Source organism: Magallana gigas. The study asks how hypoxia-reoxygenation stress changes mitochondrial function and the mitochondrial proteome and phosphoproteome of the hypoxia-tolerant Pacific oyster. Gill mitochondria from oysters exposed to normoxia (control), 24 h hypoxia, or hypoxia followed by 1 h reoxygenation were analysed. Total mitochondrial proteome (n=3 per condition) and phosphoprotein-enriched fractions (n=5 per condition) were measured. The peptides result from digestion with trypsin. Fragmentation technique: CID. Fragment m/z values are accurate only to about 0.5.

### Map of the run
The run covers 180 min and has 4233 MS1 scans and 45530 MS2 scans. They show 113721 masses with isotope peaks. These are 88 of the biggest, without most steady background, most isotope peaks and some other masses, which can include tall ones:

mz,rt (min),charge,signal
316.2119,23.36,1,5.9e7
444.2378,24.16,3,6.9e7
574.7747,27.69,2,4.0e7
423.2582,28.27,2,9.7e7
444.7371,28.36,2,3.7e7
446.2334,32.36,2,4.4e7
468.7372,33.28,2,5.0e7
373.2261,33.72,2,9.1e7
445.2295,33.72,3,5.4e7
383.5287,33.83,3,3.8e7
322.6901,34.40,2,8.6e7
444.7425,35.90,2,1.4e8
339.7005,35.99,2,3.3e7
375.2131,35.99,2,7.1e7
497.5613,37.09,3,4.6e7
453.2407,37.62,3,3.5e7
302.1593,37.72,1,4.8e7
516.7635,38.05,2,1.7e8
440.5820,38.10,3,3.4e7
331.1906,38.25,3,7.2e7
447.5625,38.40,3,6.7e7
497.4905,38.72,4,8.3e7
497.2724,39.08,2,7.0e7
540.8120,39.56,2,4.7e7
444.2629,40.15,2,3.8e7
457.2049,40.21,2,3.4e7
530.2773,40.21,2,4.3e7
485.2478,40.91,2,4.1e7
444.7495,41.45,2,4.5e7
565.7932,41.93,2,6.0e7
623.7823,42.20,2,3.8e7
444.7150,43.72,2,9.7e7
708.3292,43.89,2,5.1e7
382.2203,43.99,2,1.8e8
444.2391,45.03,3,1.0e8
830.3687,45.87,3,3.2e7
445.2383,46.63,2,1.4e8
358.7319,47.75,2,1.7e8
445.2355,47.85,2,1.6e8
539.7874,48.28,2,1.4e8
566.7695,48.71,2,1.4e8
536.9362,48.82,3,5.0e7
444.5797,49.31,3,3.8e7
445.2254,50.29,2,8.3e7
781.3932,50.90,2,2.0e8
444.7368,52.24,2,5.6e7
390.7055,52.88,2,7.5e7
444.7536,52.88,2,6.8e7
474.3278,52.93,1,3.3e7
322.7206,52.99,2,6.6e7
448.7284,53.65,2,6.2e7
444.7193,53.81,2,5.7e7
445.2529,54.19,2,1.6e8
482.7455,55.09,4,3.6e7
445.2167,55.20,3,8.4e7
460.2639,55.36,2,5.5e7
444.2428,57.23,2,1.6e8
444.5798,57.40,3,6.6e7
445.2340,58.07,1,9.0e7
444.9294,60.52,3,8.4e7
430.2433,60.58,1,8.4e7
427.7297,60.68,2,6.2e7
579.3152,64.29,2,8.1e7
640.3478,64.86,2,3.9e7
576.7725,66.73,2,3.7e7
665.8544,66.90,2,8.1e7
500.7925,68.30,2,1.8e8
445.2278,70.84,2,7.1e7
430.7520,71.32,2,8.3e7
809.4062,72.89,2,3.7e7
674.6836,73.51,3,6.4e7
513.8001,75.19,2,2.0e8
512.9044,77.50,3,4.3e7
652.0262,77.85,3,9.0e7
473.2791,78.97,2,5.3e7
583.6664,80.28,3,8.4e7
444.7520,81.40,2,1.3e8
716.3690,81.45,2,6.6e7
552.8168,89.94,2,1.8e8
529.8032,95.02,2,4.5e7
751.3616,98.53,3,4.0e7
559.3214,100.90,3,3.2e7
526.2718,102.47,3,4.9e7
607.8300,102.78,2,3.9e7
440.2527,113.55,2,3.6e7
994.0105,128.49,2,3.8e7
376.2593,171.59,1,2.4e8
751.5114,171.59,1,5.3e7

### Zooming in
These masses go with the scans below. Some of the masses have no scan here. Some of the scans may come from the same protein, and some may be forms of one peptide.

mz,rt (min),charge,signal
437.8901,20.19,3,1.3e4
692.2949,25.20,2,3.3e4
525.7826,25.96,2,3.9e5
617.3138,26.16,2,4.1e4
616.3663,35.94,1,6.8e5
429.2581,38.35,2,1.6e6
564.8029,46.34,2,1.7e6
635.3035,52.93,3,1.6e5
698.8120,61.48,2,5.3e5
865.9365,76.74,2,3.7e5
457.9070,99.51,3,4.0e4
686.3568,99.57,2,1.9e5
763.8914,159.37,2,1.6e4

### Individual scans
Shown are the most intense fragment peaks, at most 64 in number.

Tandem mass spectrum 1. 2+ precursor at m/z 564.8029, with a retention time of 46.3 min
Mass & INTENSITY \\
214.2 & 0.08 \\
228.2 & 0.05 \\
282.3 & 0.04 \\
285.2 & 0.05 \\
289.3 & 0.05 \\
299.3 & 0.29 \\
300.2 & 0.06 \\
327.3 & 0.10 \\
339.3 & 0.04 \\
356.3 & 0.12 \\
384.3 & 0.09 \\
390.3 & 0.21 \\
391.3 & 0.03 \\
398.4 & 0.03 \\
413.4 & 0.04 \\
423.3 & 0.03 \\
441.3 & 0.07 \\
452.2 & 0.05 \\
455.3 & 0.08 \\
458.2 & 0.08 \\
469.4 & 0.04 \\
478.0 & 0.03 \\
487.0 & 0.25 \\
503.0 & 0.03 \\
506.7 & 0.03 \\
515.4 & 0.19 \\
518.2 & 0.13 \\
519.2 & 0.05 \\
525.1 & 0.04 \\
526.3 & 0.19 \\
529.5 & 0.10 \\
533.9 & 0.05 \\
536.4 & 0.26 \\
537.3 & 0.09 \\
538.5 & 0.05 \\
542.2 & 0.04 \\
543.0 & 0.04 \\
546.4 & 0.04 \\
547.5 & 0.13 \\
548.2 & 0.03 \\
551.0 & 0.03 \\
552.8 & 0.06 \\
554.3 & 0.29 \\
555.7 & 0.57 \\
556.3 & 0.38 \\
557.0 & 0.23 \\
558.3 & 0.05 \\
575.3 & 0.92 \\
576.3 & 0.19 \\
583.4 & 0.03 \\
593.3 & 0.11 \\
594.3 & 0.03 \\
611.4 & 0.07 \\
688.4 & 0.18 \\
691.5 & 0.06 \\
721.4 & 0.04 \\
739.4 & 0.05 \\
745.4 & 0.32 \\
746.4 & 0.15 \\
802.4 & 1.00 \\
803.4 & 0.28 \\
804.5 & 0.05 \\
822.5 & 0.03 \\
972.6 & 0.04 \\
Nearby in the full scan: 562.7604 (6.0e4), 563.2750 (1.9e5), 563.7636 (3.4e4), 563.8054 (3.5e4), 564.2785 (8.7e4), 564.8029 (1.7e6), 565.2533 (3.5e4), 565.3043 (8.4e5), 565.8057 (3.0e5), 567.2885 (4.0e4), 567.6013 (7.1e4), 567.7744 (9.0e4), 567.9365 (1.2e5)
Assignments:
ion	m/z
y3	390.3
y6	688.4
y9^2	536.4
b2	214.2
b4	441.3
b7	739.4
b4-H2O	423.3
b7-H2O	721.4
a4	413.4
precursor-H2O^2	555.7
y3 iso1	391.3
Call: GRARNSPSQR
Confidence: good, 95%
Alternatives: none
Protein: U1-type domain-containing protein (A0A8W8HL38, Magallana gigas)

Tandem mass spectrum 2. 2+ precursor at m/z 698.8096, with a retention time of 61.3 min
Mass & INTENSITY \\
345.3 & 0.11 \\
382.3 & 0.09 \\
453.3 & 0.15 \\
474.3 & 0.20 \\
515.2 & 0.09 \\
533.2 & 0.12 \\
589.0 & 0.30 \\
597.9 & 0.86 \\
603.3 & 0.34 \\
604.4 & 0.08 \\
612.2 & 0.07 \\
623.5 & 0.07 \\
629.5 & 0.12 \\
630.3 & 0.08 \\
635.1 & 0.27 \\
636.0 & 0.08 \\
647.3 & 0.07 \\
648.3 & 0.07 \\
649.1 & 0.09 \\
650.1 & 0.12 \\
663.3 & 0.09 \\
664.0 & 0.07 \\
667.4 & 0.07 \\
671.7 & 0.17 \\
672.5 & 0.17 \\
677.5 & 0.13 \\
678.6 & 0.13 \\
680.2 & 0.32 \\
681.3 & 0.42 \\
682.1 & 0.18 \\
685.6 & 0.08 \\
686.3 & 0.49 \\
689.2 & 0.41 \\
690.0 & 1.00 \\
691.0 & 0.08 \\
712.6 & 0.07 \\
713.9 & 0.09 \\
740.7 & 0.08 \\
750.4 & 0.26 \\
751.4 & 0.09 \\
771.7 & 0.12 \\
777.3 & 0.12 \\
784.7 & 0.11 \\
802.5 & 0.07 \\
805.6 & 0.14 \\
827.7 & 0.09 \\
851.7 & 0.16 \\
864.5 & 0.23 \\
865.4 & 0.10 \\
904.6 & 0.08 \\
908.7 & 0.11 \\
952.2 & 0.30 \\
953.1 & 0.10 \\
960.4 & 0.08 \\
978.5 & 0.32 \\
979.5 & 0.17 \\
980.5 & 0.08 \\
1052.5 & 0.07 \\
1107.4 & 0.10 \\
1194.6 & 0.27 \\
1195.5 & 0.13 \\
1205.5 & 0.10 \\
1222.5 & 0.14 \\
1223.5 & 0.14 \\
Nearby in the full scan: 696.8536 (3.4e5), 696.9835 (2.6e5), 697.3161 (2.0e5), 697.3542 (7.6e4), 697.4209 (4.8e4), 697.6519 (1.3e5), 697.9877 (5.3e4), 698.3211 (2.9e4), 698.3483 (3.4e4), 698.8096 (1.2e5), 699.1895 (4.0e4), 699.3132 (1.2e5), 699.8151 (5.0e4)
Assignments:
ion	m/z
y3	345.3
y4	474.3
y5	603.3
y6	750.4
y7	864.5
y8	978.5
y9	1107.4
y10	1194.6
y10^2	597.9
y11^2	663.3
b5	533.2
b6	647.3
b9	1052.5
b11	1222.5
y8-H2O	960.4
y10-H2O^2	589.0
b5-H2O	515.2
b7-NH3	777.3
b11-NH3	1205.5
precursor-H2O^2	690.0
y5 iso1	604.4
y6 iso1	751.4
y7 iso1	865.4
y8 iso1	979.5
y10 iso1	1195.5
b11 iso1	1223.5
Call: AMSENNFEEAVR
Confidence: firm, 99%
Alternatives: none
Protein: ATP-dependent 6-phosphofructokinase (A0A8W8NW87, Magallana gigas)

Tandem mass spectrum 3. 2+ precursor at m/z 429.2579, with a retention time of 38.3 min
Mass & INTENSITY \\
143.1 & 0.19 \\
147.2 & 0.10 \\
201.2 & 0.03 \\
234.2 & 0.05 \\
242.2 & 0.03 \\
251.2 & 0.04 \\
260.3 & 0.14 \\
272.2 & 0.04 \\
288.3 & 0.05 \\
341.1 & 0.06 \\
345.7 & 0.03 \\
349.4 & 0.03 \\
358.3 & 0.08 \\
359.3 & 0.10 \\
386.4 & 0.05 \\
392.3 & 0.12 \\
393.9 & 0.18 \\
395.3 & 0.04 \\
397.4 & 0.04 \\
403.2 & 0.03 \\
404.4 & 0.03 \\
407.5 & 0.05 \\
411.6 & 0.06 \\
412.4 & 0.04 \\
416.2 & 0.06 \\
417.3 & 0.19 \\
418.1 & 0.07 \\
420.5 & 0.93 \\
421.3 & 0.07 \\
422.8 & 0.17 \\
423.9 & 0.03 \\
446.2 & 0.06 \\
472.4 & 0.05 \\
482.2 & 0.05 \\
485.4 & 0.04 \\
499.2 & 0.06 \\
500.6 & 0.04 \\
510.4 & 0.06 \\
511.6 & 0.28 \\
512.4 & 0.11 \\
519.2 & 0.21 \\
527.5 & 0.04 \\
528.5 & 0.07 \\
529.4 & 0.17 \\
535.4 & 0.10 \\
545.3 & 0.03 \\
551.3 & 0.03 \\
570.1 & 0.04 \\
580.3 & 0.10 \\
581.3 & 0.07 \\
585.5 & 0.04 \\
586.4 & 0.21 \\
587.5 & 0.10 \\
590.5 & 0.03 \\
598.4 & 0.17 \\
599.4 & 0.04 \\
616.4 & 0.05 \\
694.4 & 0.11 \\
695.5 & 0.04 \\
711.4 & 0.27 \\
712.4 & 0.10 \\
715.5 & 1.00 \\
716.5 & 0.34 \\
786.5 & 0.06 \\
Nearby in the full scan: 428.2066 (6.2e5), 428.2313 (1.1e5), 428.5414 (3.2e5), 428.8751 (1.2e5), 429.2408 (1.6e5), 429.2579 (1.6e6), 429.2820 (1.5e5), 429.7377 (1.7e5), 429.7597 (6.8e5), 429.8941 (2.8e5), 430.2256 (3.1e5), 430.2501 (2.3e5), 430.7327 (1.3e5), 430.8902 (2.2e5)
Assignments:
ion	m/z
y1	147.2
y2	260.3
y3	359.3
y4	472.4
y5	586.4
y6	715.5
y7	786.5
y7^2	393.9
b2	143.1
b3	272.2
b5	499.2
b6	598.4
b7	711.4
y2-H2O	242.2
b5-NH3	482.2
b6-H2O	580.3
b7-NH3	694.4
precursor-H2O^2	420.5
y5 iso1	587.5
b6 iso1	599.4
b7-NH3 iso1	695.5
b7 iso1	712.4
y6 iso1	716.5
Call: AAENLVIK
Confidence: firm, 99%
Alternatives: none
Protein: ATP-dependent 6-phosphofructokinase (A0A8W8NW87, Magallana gigas)

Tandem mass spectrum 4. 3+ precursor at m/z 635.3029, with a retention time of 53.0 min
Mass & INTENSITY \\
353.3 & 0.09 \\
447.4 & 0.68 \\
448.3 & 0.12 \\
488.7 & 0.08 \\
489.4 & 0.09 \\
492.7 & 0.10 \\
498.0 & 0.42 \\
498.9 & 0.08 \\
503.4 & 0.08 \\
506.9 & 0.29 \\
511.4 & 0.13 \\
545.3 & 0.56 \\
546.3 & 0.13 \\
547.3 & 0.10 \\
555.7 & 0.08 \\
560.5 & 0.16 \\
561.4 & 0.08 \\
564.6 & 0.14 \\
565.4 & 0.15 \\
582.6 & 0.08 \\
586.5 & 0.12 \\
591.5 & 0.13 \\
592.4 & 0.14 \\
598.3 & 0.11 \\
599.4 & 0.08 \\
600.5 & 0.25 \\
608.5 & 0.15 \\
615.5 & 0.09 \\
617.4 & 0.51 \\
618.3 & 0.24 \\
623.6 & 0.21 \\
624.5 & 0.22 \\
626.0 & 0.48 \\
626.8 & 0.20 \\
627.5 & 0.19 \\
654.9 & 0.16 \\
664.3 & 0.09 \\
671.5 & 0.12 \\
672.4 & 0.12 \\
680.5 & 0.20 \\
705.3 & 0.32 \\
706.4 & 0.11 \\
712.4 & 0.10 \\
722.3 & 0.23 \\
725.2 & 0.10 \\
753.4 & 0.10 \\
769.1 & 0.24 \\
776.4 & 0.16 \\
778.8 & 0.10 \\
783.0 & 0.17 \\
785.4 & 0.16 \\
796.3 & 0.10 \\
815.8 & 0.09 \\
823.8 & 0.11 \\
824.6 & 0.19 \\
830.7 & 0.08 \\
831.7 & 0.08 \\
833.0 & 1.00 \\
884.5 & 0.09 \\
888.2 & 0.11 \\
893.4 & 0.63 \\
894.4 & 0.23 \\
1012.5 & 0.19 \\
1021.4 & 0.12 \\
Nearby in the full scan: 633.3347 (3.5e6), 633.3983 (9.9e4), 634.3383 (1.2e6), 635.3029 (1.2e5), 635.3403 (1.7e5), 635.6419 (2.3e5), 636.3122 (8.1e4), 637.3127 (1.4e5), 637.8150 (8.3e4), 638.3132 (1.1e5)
Assignments:
ion	m/z
y4	545.3
y5	705.3
y6	776.4
y8^2	503.4
y9^2	560.5
b11^2	600.5
b12^2	680.5
b7 or b14^2	785.4
y4 iso1	546.3
y5 iso1	706.4
Call: VLKSDELNNDAC(cam)PIC(cam)R
Confidence: firm, 99%
Alternatives: none
Protein: Transporter (CGI_10028337, K1R108, Magallana gigas)

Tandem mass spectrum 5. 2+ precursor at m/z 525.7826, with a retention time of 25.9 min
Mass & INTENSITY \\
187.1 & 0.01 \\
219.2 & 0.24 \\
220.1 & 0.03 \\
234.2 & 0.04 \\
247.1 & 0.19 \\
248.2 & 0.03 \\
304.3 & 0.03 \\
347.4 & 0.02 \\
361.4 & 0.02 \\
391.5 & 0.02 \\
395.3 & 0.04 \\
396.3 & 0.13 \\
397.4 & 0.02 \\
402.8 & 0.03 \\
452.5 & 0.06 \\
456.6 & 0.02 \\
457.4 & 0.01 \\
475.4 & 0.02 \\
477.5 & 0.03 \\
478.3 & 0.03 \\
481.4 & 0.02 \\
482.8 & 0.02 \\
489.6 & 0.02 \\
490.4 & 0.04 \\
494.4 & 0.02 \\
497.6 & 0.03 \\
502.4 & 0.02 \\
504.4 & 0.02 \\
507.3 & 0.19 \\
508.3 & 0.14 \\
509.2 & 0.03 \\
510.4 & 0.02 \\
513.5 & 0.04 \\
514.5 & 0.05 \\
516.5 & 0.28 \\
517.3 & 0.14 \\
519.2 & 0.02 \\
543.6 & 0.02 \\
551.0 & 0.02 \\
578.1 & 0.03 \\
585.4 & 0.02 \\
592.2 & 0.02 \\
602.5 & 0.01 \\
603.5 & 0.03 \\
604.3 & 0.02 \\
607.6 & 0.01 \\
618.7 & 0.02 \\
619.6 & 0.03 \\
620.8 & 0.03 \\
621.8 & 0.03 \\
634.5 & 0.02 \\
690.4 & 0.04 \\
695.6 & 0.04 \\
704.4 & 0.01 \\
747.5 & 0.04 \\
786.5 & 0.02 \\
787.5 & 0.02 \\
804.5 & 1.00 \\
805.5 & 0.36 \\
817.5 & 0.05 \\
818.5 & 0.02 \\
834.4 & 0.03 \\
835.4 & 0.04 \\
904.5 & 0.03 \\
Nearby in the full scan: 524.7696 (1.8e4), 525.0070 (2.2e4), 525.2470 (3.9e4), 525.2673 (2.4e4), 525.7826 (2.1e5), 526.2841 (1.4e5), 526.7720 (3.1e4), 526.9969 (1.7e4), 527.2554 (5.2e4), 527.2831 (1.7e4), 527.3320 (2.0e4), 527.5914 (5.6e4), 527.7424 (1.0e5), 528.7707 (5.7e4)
Assignments:
ion	m/z
y2	234.2
y3	347.4
y4	475.4
y5	603.5
y6	690.4
y7	747.5
y8	804.5
y8^2	402.8
b2	247.1
b3	304.3
b7	704.4
b8	817.5
b9	904.5
y5-H2O	585.4
y8-H2O	786.5
a2	219.2
precursor-H2O^2	516.5
y8 iso1	805.5
b8 iso1	818.5
Call: FVGGSQQISK
Confidence: firm, 99%
Alternatives: none
Protein: Amine oxidase (maoA, Q70PK2, Magallana gigas)

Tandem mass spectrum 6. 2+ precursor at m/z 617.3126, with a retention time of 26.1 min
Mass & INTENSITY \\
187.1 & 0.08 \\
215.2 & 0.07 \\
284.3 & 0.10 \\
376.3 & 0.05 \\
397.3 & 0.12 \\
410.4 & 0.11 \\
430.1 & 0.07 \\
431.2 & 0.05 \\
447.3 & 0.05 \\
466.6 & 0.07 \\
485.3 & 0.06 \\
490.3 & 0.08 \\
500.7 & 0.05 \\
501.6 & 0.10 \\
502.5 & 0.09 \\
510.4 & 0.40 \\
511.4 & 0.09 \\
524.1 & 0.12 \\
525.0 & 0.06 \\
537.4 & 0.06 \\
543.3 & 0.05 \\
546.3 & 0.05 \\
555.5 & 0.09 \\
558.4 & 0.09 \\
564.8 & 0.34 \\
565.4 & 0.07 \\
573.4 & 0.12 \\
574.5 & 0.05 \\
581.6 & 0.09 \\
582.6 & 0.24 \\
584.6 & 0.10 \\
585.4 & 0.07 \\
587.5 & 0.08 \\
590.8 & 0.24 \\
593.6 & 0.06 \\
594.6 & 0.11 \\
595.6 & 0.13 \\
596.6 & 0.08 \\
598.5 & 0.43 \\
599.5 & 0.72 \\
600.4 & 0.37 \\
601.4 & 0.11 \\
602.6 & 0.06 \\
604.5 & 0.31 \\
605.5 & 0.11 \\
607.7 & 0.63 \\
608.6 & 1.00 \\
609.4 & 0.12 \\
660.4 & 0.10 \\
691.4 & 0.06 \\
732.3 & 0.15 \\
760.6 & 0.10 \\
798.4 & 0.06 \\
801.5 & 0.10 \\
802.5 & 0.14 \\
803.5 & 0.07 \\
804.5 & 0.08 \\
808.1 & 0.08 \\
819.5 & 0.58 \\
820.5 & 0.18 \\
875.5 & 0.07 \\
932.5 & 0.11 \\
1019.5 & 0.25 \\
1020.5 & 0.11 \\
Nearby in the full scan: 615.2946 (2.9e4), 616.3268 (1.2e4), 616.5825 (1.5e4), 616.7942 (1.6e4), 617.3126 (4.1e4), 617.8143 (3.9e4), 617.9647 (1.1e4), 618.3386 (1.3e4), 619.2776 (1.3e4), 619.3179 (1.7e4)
Assignments:
ion	m/z
y3	376.3
y4	490.3
y5	604.5
y6	732.3
y7	819.5
y7^2	410.4
y8	932.5
y9	1019.5
y9^2	510.4
b2	215.2
y7-H2O	801.5
b3-H2O	284.3
b4-H2O	397.3
a2	187.1
precursor-H2O^2	608.6
y5 iso1	605.5
y7 iso1	820.5
y9 iso1	1020.5
Call: TLSISQNNNSR
Confidence: firm, 99%
Alternatives: none
Protein: Essential MCU regulator, mitochondrial (A0A8W8KPV1, Magallana gigas)

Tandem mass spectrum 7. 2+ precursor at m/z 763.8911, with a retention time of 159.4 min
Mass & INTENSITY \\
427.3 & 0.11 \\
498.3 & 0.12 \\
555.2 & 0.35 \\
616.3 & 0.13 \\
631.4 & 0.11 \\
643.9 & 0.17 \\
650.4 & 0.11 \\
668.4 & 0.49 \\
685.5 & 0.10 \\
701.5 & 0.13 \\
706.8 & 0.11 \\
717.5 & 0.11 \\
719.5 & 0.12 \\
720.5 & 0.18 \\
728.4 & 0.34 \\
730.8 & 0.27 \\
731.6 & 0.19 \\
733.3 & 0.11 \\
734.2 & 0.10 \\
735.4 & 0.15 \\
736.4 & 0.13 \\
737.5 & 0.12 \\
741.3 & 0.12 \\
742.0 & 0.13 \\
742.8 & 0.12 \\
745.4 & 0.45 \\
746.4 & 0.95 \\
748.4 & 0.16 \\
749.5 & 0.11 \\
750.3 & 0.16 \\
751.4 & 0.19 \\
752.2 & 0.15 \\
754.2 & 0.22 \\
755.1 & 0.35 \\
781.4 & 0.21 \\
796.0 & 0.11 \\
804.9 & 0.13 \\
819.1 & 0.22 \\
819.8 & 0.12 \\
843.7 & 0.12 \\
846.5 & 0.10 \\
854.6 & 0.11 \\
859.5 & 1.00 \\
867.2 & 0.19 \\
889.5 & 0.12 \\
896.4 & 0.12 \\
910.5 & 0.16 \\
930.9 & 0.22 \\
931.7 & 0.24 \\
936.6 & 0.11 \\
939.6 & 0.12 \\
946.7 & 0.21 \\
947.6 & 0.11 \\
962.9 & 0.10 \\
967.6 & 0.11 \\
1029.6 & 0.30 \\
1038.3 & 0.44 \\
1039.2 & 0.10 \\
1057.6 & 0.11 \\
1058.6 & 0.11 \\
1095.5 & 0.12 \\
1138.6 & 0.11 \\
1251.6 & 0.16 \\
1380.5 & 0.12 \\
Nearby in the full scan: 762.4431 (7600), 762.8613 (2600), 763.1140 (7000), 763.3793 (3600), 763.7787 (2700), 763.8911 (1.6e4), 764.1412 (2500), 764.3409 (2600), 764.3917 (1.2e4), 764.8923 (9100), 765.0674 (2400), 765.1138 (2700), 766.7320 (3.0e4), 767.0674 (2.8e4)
Assignments:
ion	m/z
y5	631.4
y6	746.4
y7	859.5
y9	1029.6
y11^2	643.9
b3	427.3
b4	498.3
b5	555.2
b6	668.4
b7	781.4
b8	896.4
b10	1138.6
b11	1251.6
precursor-H2O^2	755.1
Call: (pyro)-QEWAGLLDELLEK
Confidence: firm, 99%
Alternatives: none
Protein: ATP-dependent 6-phosphofructokinase (A0A8W8NW87, Magallana gigas)

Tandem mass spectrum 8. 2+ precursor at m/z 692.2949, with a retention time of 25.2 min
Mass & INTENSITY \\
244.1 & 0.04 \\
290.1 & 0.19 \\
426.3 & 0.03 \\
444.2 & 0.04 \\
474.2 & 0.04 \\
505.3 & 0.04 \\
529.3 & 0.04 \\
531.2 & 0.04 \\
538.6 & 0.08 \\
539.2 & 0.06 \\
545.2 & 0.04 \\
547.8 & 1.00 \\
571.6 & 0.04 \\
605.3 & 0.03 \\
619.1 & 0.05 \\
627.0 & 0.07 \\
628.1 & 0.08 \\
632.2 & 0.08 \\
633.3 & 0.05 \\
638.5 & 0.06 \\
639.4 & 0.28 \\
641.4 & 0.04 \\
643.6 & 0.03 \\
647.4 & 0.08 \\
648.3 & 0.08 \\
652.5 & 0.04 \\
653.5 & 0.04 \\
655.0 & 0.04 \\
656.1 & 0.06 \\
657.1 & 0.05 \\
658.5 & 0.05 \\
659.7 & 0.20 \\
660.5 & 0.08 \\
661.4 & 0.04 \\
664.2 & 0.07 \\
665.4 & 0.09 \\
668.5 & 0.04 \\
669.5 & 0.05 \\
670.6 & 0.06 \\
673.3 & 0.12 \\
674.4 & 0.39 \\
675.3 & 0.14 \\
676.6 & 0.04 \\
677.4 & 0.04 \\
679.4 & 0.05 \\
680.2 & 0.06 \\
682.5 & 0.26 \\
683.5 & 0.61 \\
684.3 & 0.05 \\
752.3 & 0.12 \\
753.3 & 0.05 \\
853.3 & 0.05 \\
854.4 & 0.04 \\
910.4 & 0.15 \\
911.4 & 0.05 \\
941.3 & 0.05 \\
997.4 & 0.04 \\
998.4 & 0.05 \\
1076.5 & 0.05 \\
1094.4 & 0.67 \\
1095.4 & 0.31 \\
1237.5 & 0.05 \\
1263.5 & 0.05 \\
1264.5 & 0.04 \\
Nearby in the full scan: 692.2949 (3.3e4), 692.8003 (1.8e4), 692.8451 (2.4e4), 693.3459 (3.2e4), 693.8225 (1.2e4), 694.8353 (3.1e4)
Assignments:
ion	m/z
y5	505.3
y6	665.4
y7	752.3
y9	910.4
y10	997.4
y11	1094.4
y11^2	547.8
y12^2	605.3
b2	290.1
b4	474.2
b5	531.2
b6	632.2
b12	1237.5
y6-H2O	647.4
y6-NH3	648.3
y11-H2O	1076.5
precursor-H2O^2	683.5
y7 iso1	753.3
y9 iso1	911.4
y11 iso1	1095.4
Call: C(pam)DPSGTSC(cam)STGIK
Confidence: good, 90%
Alternatives: none
Protein: ATP-dependent 6-phosphofructokinase (A0A8W8NW87, Magallana gigas)

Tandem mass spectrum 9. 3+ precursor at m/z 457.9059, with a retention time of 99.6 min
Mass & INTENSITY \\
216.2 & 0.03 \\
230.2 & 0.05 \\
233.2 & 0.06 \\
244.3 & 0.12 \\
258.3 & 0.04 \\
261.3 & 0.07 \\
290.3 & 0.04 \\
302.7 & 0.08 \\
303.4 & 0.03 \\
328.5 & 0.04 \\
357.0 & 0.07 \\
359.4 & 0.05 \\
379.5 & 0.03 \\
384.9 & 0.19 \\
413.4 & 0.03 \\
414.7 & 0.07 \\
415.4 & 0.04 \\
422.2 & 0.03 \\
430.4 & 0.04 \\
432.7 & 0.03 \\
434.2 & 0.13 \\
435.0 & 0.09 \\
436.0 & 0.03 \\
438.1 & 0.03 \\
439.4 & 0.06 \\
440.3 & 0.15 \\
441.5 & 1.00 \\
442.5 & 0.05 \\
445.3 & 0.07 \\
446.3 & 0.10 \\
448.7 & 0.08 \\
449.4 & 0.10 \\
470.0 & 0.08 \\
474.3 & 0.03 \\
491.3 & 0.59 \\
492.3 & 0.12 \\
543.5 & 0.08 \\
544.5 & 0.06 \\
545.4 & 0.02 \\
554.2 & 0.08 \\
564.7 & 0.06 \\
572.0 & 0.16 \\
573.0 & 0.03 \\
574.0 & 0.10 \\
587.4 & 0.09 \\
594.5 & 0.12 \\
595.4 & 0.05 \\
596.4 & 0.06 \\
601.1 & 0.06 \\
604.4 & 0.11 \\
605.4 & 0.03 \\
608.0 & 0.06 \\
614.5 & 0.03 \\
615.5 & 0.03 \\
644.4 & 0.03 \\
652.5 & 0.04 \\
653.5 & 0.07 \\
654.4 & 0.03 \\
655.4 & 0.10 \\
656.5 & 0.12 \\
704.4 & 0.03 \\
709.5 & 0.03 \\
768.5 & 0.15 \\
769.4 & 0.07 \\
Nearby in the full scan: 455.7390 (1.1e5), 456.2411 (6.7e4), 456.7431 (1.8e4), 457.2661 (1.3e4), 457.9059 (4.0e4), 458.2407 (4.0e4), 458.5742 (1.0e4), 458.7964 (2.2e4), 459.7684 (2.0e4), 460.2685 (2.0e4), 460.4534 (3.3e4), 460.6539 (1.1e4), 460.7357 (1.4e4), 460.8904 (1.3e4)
Assignments:
ion	m/z
y3	434.2
y4	491.3
y5	604.4
y11^2	572.0
b2	230.2
b7	655.4
b8	768.5
b8^2	384.9
b9^2	441.5
y4-NH3	474.3
y5-NH3	587.4
y4 iso1	492.3
y5 iso1	605.4
b8 iso1	769.4
Call: NDPASAVLLGMQR
Confidence: firm, 99%
Alternatives: none
Protein: ATP-dependent 6-phosphofructokinase (A0A8W8NW87, Magallana gigas)

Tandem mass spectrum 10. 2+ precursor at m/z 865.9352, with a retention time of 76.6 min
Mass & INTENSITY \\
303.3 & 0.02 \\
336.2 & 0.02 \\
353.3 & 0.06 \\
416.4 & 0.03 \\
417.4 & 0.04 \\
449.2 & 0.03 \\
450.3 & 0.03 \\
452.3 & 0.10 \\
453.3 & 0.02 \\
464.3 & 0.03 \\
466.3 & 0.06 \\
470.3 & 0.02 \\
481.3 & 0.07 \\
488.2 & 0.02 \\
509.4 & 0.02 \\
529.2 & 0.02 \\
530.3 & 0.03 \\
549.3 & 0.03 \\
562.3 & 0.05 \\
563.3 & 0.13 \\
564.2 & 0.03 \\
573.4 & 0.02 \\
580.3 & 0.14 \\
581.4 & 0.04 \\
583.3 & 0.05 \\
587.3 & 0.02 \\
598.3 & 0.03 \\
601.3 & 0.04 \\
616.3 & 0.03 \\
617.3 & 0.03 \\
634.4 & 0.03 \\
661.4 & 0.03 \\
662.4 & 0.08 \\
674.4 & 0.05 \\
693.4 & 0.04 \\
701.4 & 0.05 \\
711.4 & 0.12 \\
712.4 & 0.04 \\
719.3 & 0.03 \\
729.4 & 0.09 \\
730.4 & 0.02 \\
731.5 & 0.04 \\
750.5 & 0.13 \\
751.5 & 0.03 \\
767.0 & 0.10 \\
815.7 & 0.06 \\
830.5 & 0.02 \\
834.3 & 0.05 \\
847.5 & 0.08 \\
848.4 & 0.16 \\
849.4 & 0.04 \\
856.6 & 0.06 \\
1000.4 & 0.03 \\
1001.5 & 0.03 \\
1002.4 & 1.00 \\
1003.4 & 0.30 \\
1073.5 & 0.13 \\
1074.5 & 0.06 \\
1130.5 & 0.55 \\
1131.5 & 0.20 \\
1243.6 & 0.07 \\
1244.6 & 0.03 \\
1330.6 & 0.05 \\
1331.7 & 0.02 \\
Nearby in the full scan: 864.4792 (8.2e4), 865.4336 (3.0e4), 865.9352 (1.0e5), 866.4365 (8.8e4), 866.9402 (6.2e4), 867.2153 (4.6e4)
Assignments:
ion	m/z
y4	416.4
y5	530.3
y6	617.3
y7	674.4
y8	834.3
y10	1002.4
y11	1073.5
y12	1130.5
y13	1243.6
y14	1330.6
b5	488.2
b6	601.3
b8	729.4
b5-H2O	470.3
b6-H2O	583.3
b8-H2O	711.4
a6	573.4
a8	701.4
b8-H2O iso1	712.4
b8 iso1	730.4
y10 iso1	1003.4
y11 iso1	1074.5
y12 iso1	1131.5
y13 iso1	1244.6
y14 iso1	1331.7
Call: LGVMSIGAPAC(cam)GSNAAVR
Confidence: firm, 99%
Alternatives: none
Protein: ATP-dependent 6-phosphofructokinase (A0A8W8NW87, Magallana gigas)

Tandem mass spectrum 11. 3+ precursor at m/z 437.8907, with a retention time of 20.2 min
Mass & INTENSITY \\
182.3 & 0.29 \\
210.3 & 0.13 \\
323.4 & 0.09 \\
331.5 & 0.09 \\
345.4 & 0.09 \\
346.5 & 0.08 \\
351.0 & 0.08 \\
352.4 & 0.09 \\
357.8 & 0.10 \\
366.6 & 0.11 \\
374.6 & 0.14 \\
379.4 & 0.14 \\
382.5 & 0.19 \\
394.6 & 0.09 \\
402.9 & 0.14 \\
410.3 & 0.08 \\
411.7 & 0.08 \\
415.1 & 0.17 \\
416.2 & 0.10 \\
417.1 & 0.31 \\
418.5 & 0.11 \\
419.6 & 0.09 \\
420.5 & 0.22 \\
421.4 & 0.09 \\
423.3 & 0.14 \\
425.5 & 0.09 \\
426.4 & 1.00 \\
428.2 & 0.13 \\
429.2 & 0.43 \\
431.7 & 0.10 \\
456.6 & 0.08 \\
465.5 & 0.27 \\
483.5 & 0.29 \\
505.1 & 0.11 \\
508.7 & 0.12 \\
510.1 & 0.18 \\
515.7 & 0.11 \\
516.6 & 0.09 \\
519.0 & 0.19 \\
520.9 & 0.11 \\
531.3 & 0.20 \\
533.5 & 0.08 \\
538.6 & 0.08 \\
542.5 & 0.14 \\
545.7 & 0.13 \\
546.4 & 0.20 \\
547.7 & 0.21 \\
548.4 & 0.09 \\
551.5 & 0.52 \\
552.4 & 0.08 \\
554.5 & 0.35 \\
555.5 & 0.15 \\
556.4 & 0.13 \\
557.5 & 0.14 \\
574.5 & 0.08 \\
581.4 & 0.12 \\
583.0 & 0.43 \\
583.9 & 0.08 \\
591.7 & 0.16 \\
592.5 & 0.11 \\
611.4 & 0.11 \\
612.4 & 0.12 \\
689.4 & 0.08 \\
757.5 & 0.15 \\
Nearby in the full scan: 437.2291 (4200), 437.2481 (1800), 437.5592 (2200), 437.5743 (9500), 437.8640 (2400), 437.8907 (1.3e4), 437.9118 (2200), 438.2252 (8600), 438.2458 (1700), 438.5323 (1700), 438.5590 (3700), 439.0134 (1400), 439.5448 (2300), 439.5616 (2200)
Assignments:
ion	m/z
y5	612.4
y10^2	592.5
b9^2	547.7
b9-H2O^2	538.6
y4 or b8^2	483.5
Call: QQQVESEHKAK
Confidence: tentative, 40%
Alternatives: none
Protein: U1-type domain-containing protein (A0A8W8HL38, Magallana gigas), if the peptide is right

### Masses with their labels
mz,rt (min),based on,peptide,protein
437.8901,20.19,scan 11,QQQVESEHKAK (only a guess),"U1-type domain-containing protein (A0A8W8HL38), if the peptide is right"
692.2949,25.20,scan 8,C(pam)DPSGTSC(cam)STGIK,ATP-dependent 6-phosphofructokinase (A0A8W8NW87)
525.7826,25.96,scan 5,FVGGSQQISK,maoA
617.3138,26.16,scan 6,TLSISQNNNSR,"Essential MCU regulator, mitochondrial (A0A8W8KPV1)"
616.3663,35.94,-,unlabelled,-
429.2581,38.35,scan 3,AAENLVIK,ATP-dependent 6-phosphofructokinase (A0A8W8NW87)
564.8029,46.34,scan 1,GRARNSPSQR,U1-type domain-containing protein (A0A8W8HL38)
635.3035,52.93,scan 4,VLKSDELNNDAC(cam)PIC(cam)R,Transporter (K1R108)
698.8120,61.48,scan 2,AMSENNFEEAVR,ATP-dependent 6-phosphofructokinase (A0A8W8NW87)
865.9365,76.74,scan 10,LGVMSIGAPAC(cam)GSNAAVR,ATP-dependent 6-phosphofructokinase (A0A8W8NW87)
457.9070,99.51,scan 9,NDPASAVLLGMQR,ATP-dependent 6-phosphofructokinase (A0A8W8NW87)
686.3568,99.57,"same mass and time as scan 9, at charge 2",NDPASAVLLGMQR,ATP-dependent 6-phosphofructokinase (A0A8W8NW87)
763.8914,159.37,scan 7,(pyro)-QEWAGLLDELLEK,ATP-dependent 6-phosphofructokinase (A0A8W8NW87)

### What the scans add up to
- Scans 2, 3, 7, 8, 9 and 10: 6 peptides of ATP-dependent 6-phosphofructokinase (A0A8W8NW87, Magallana gigas). These scans cover residues 137-144, 166-178, 397-408, 434-464 and 757-769 of its 832 residues.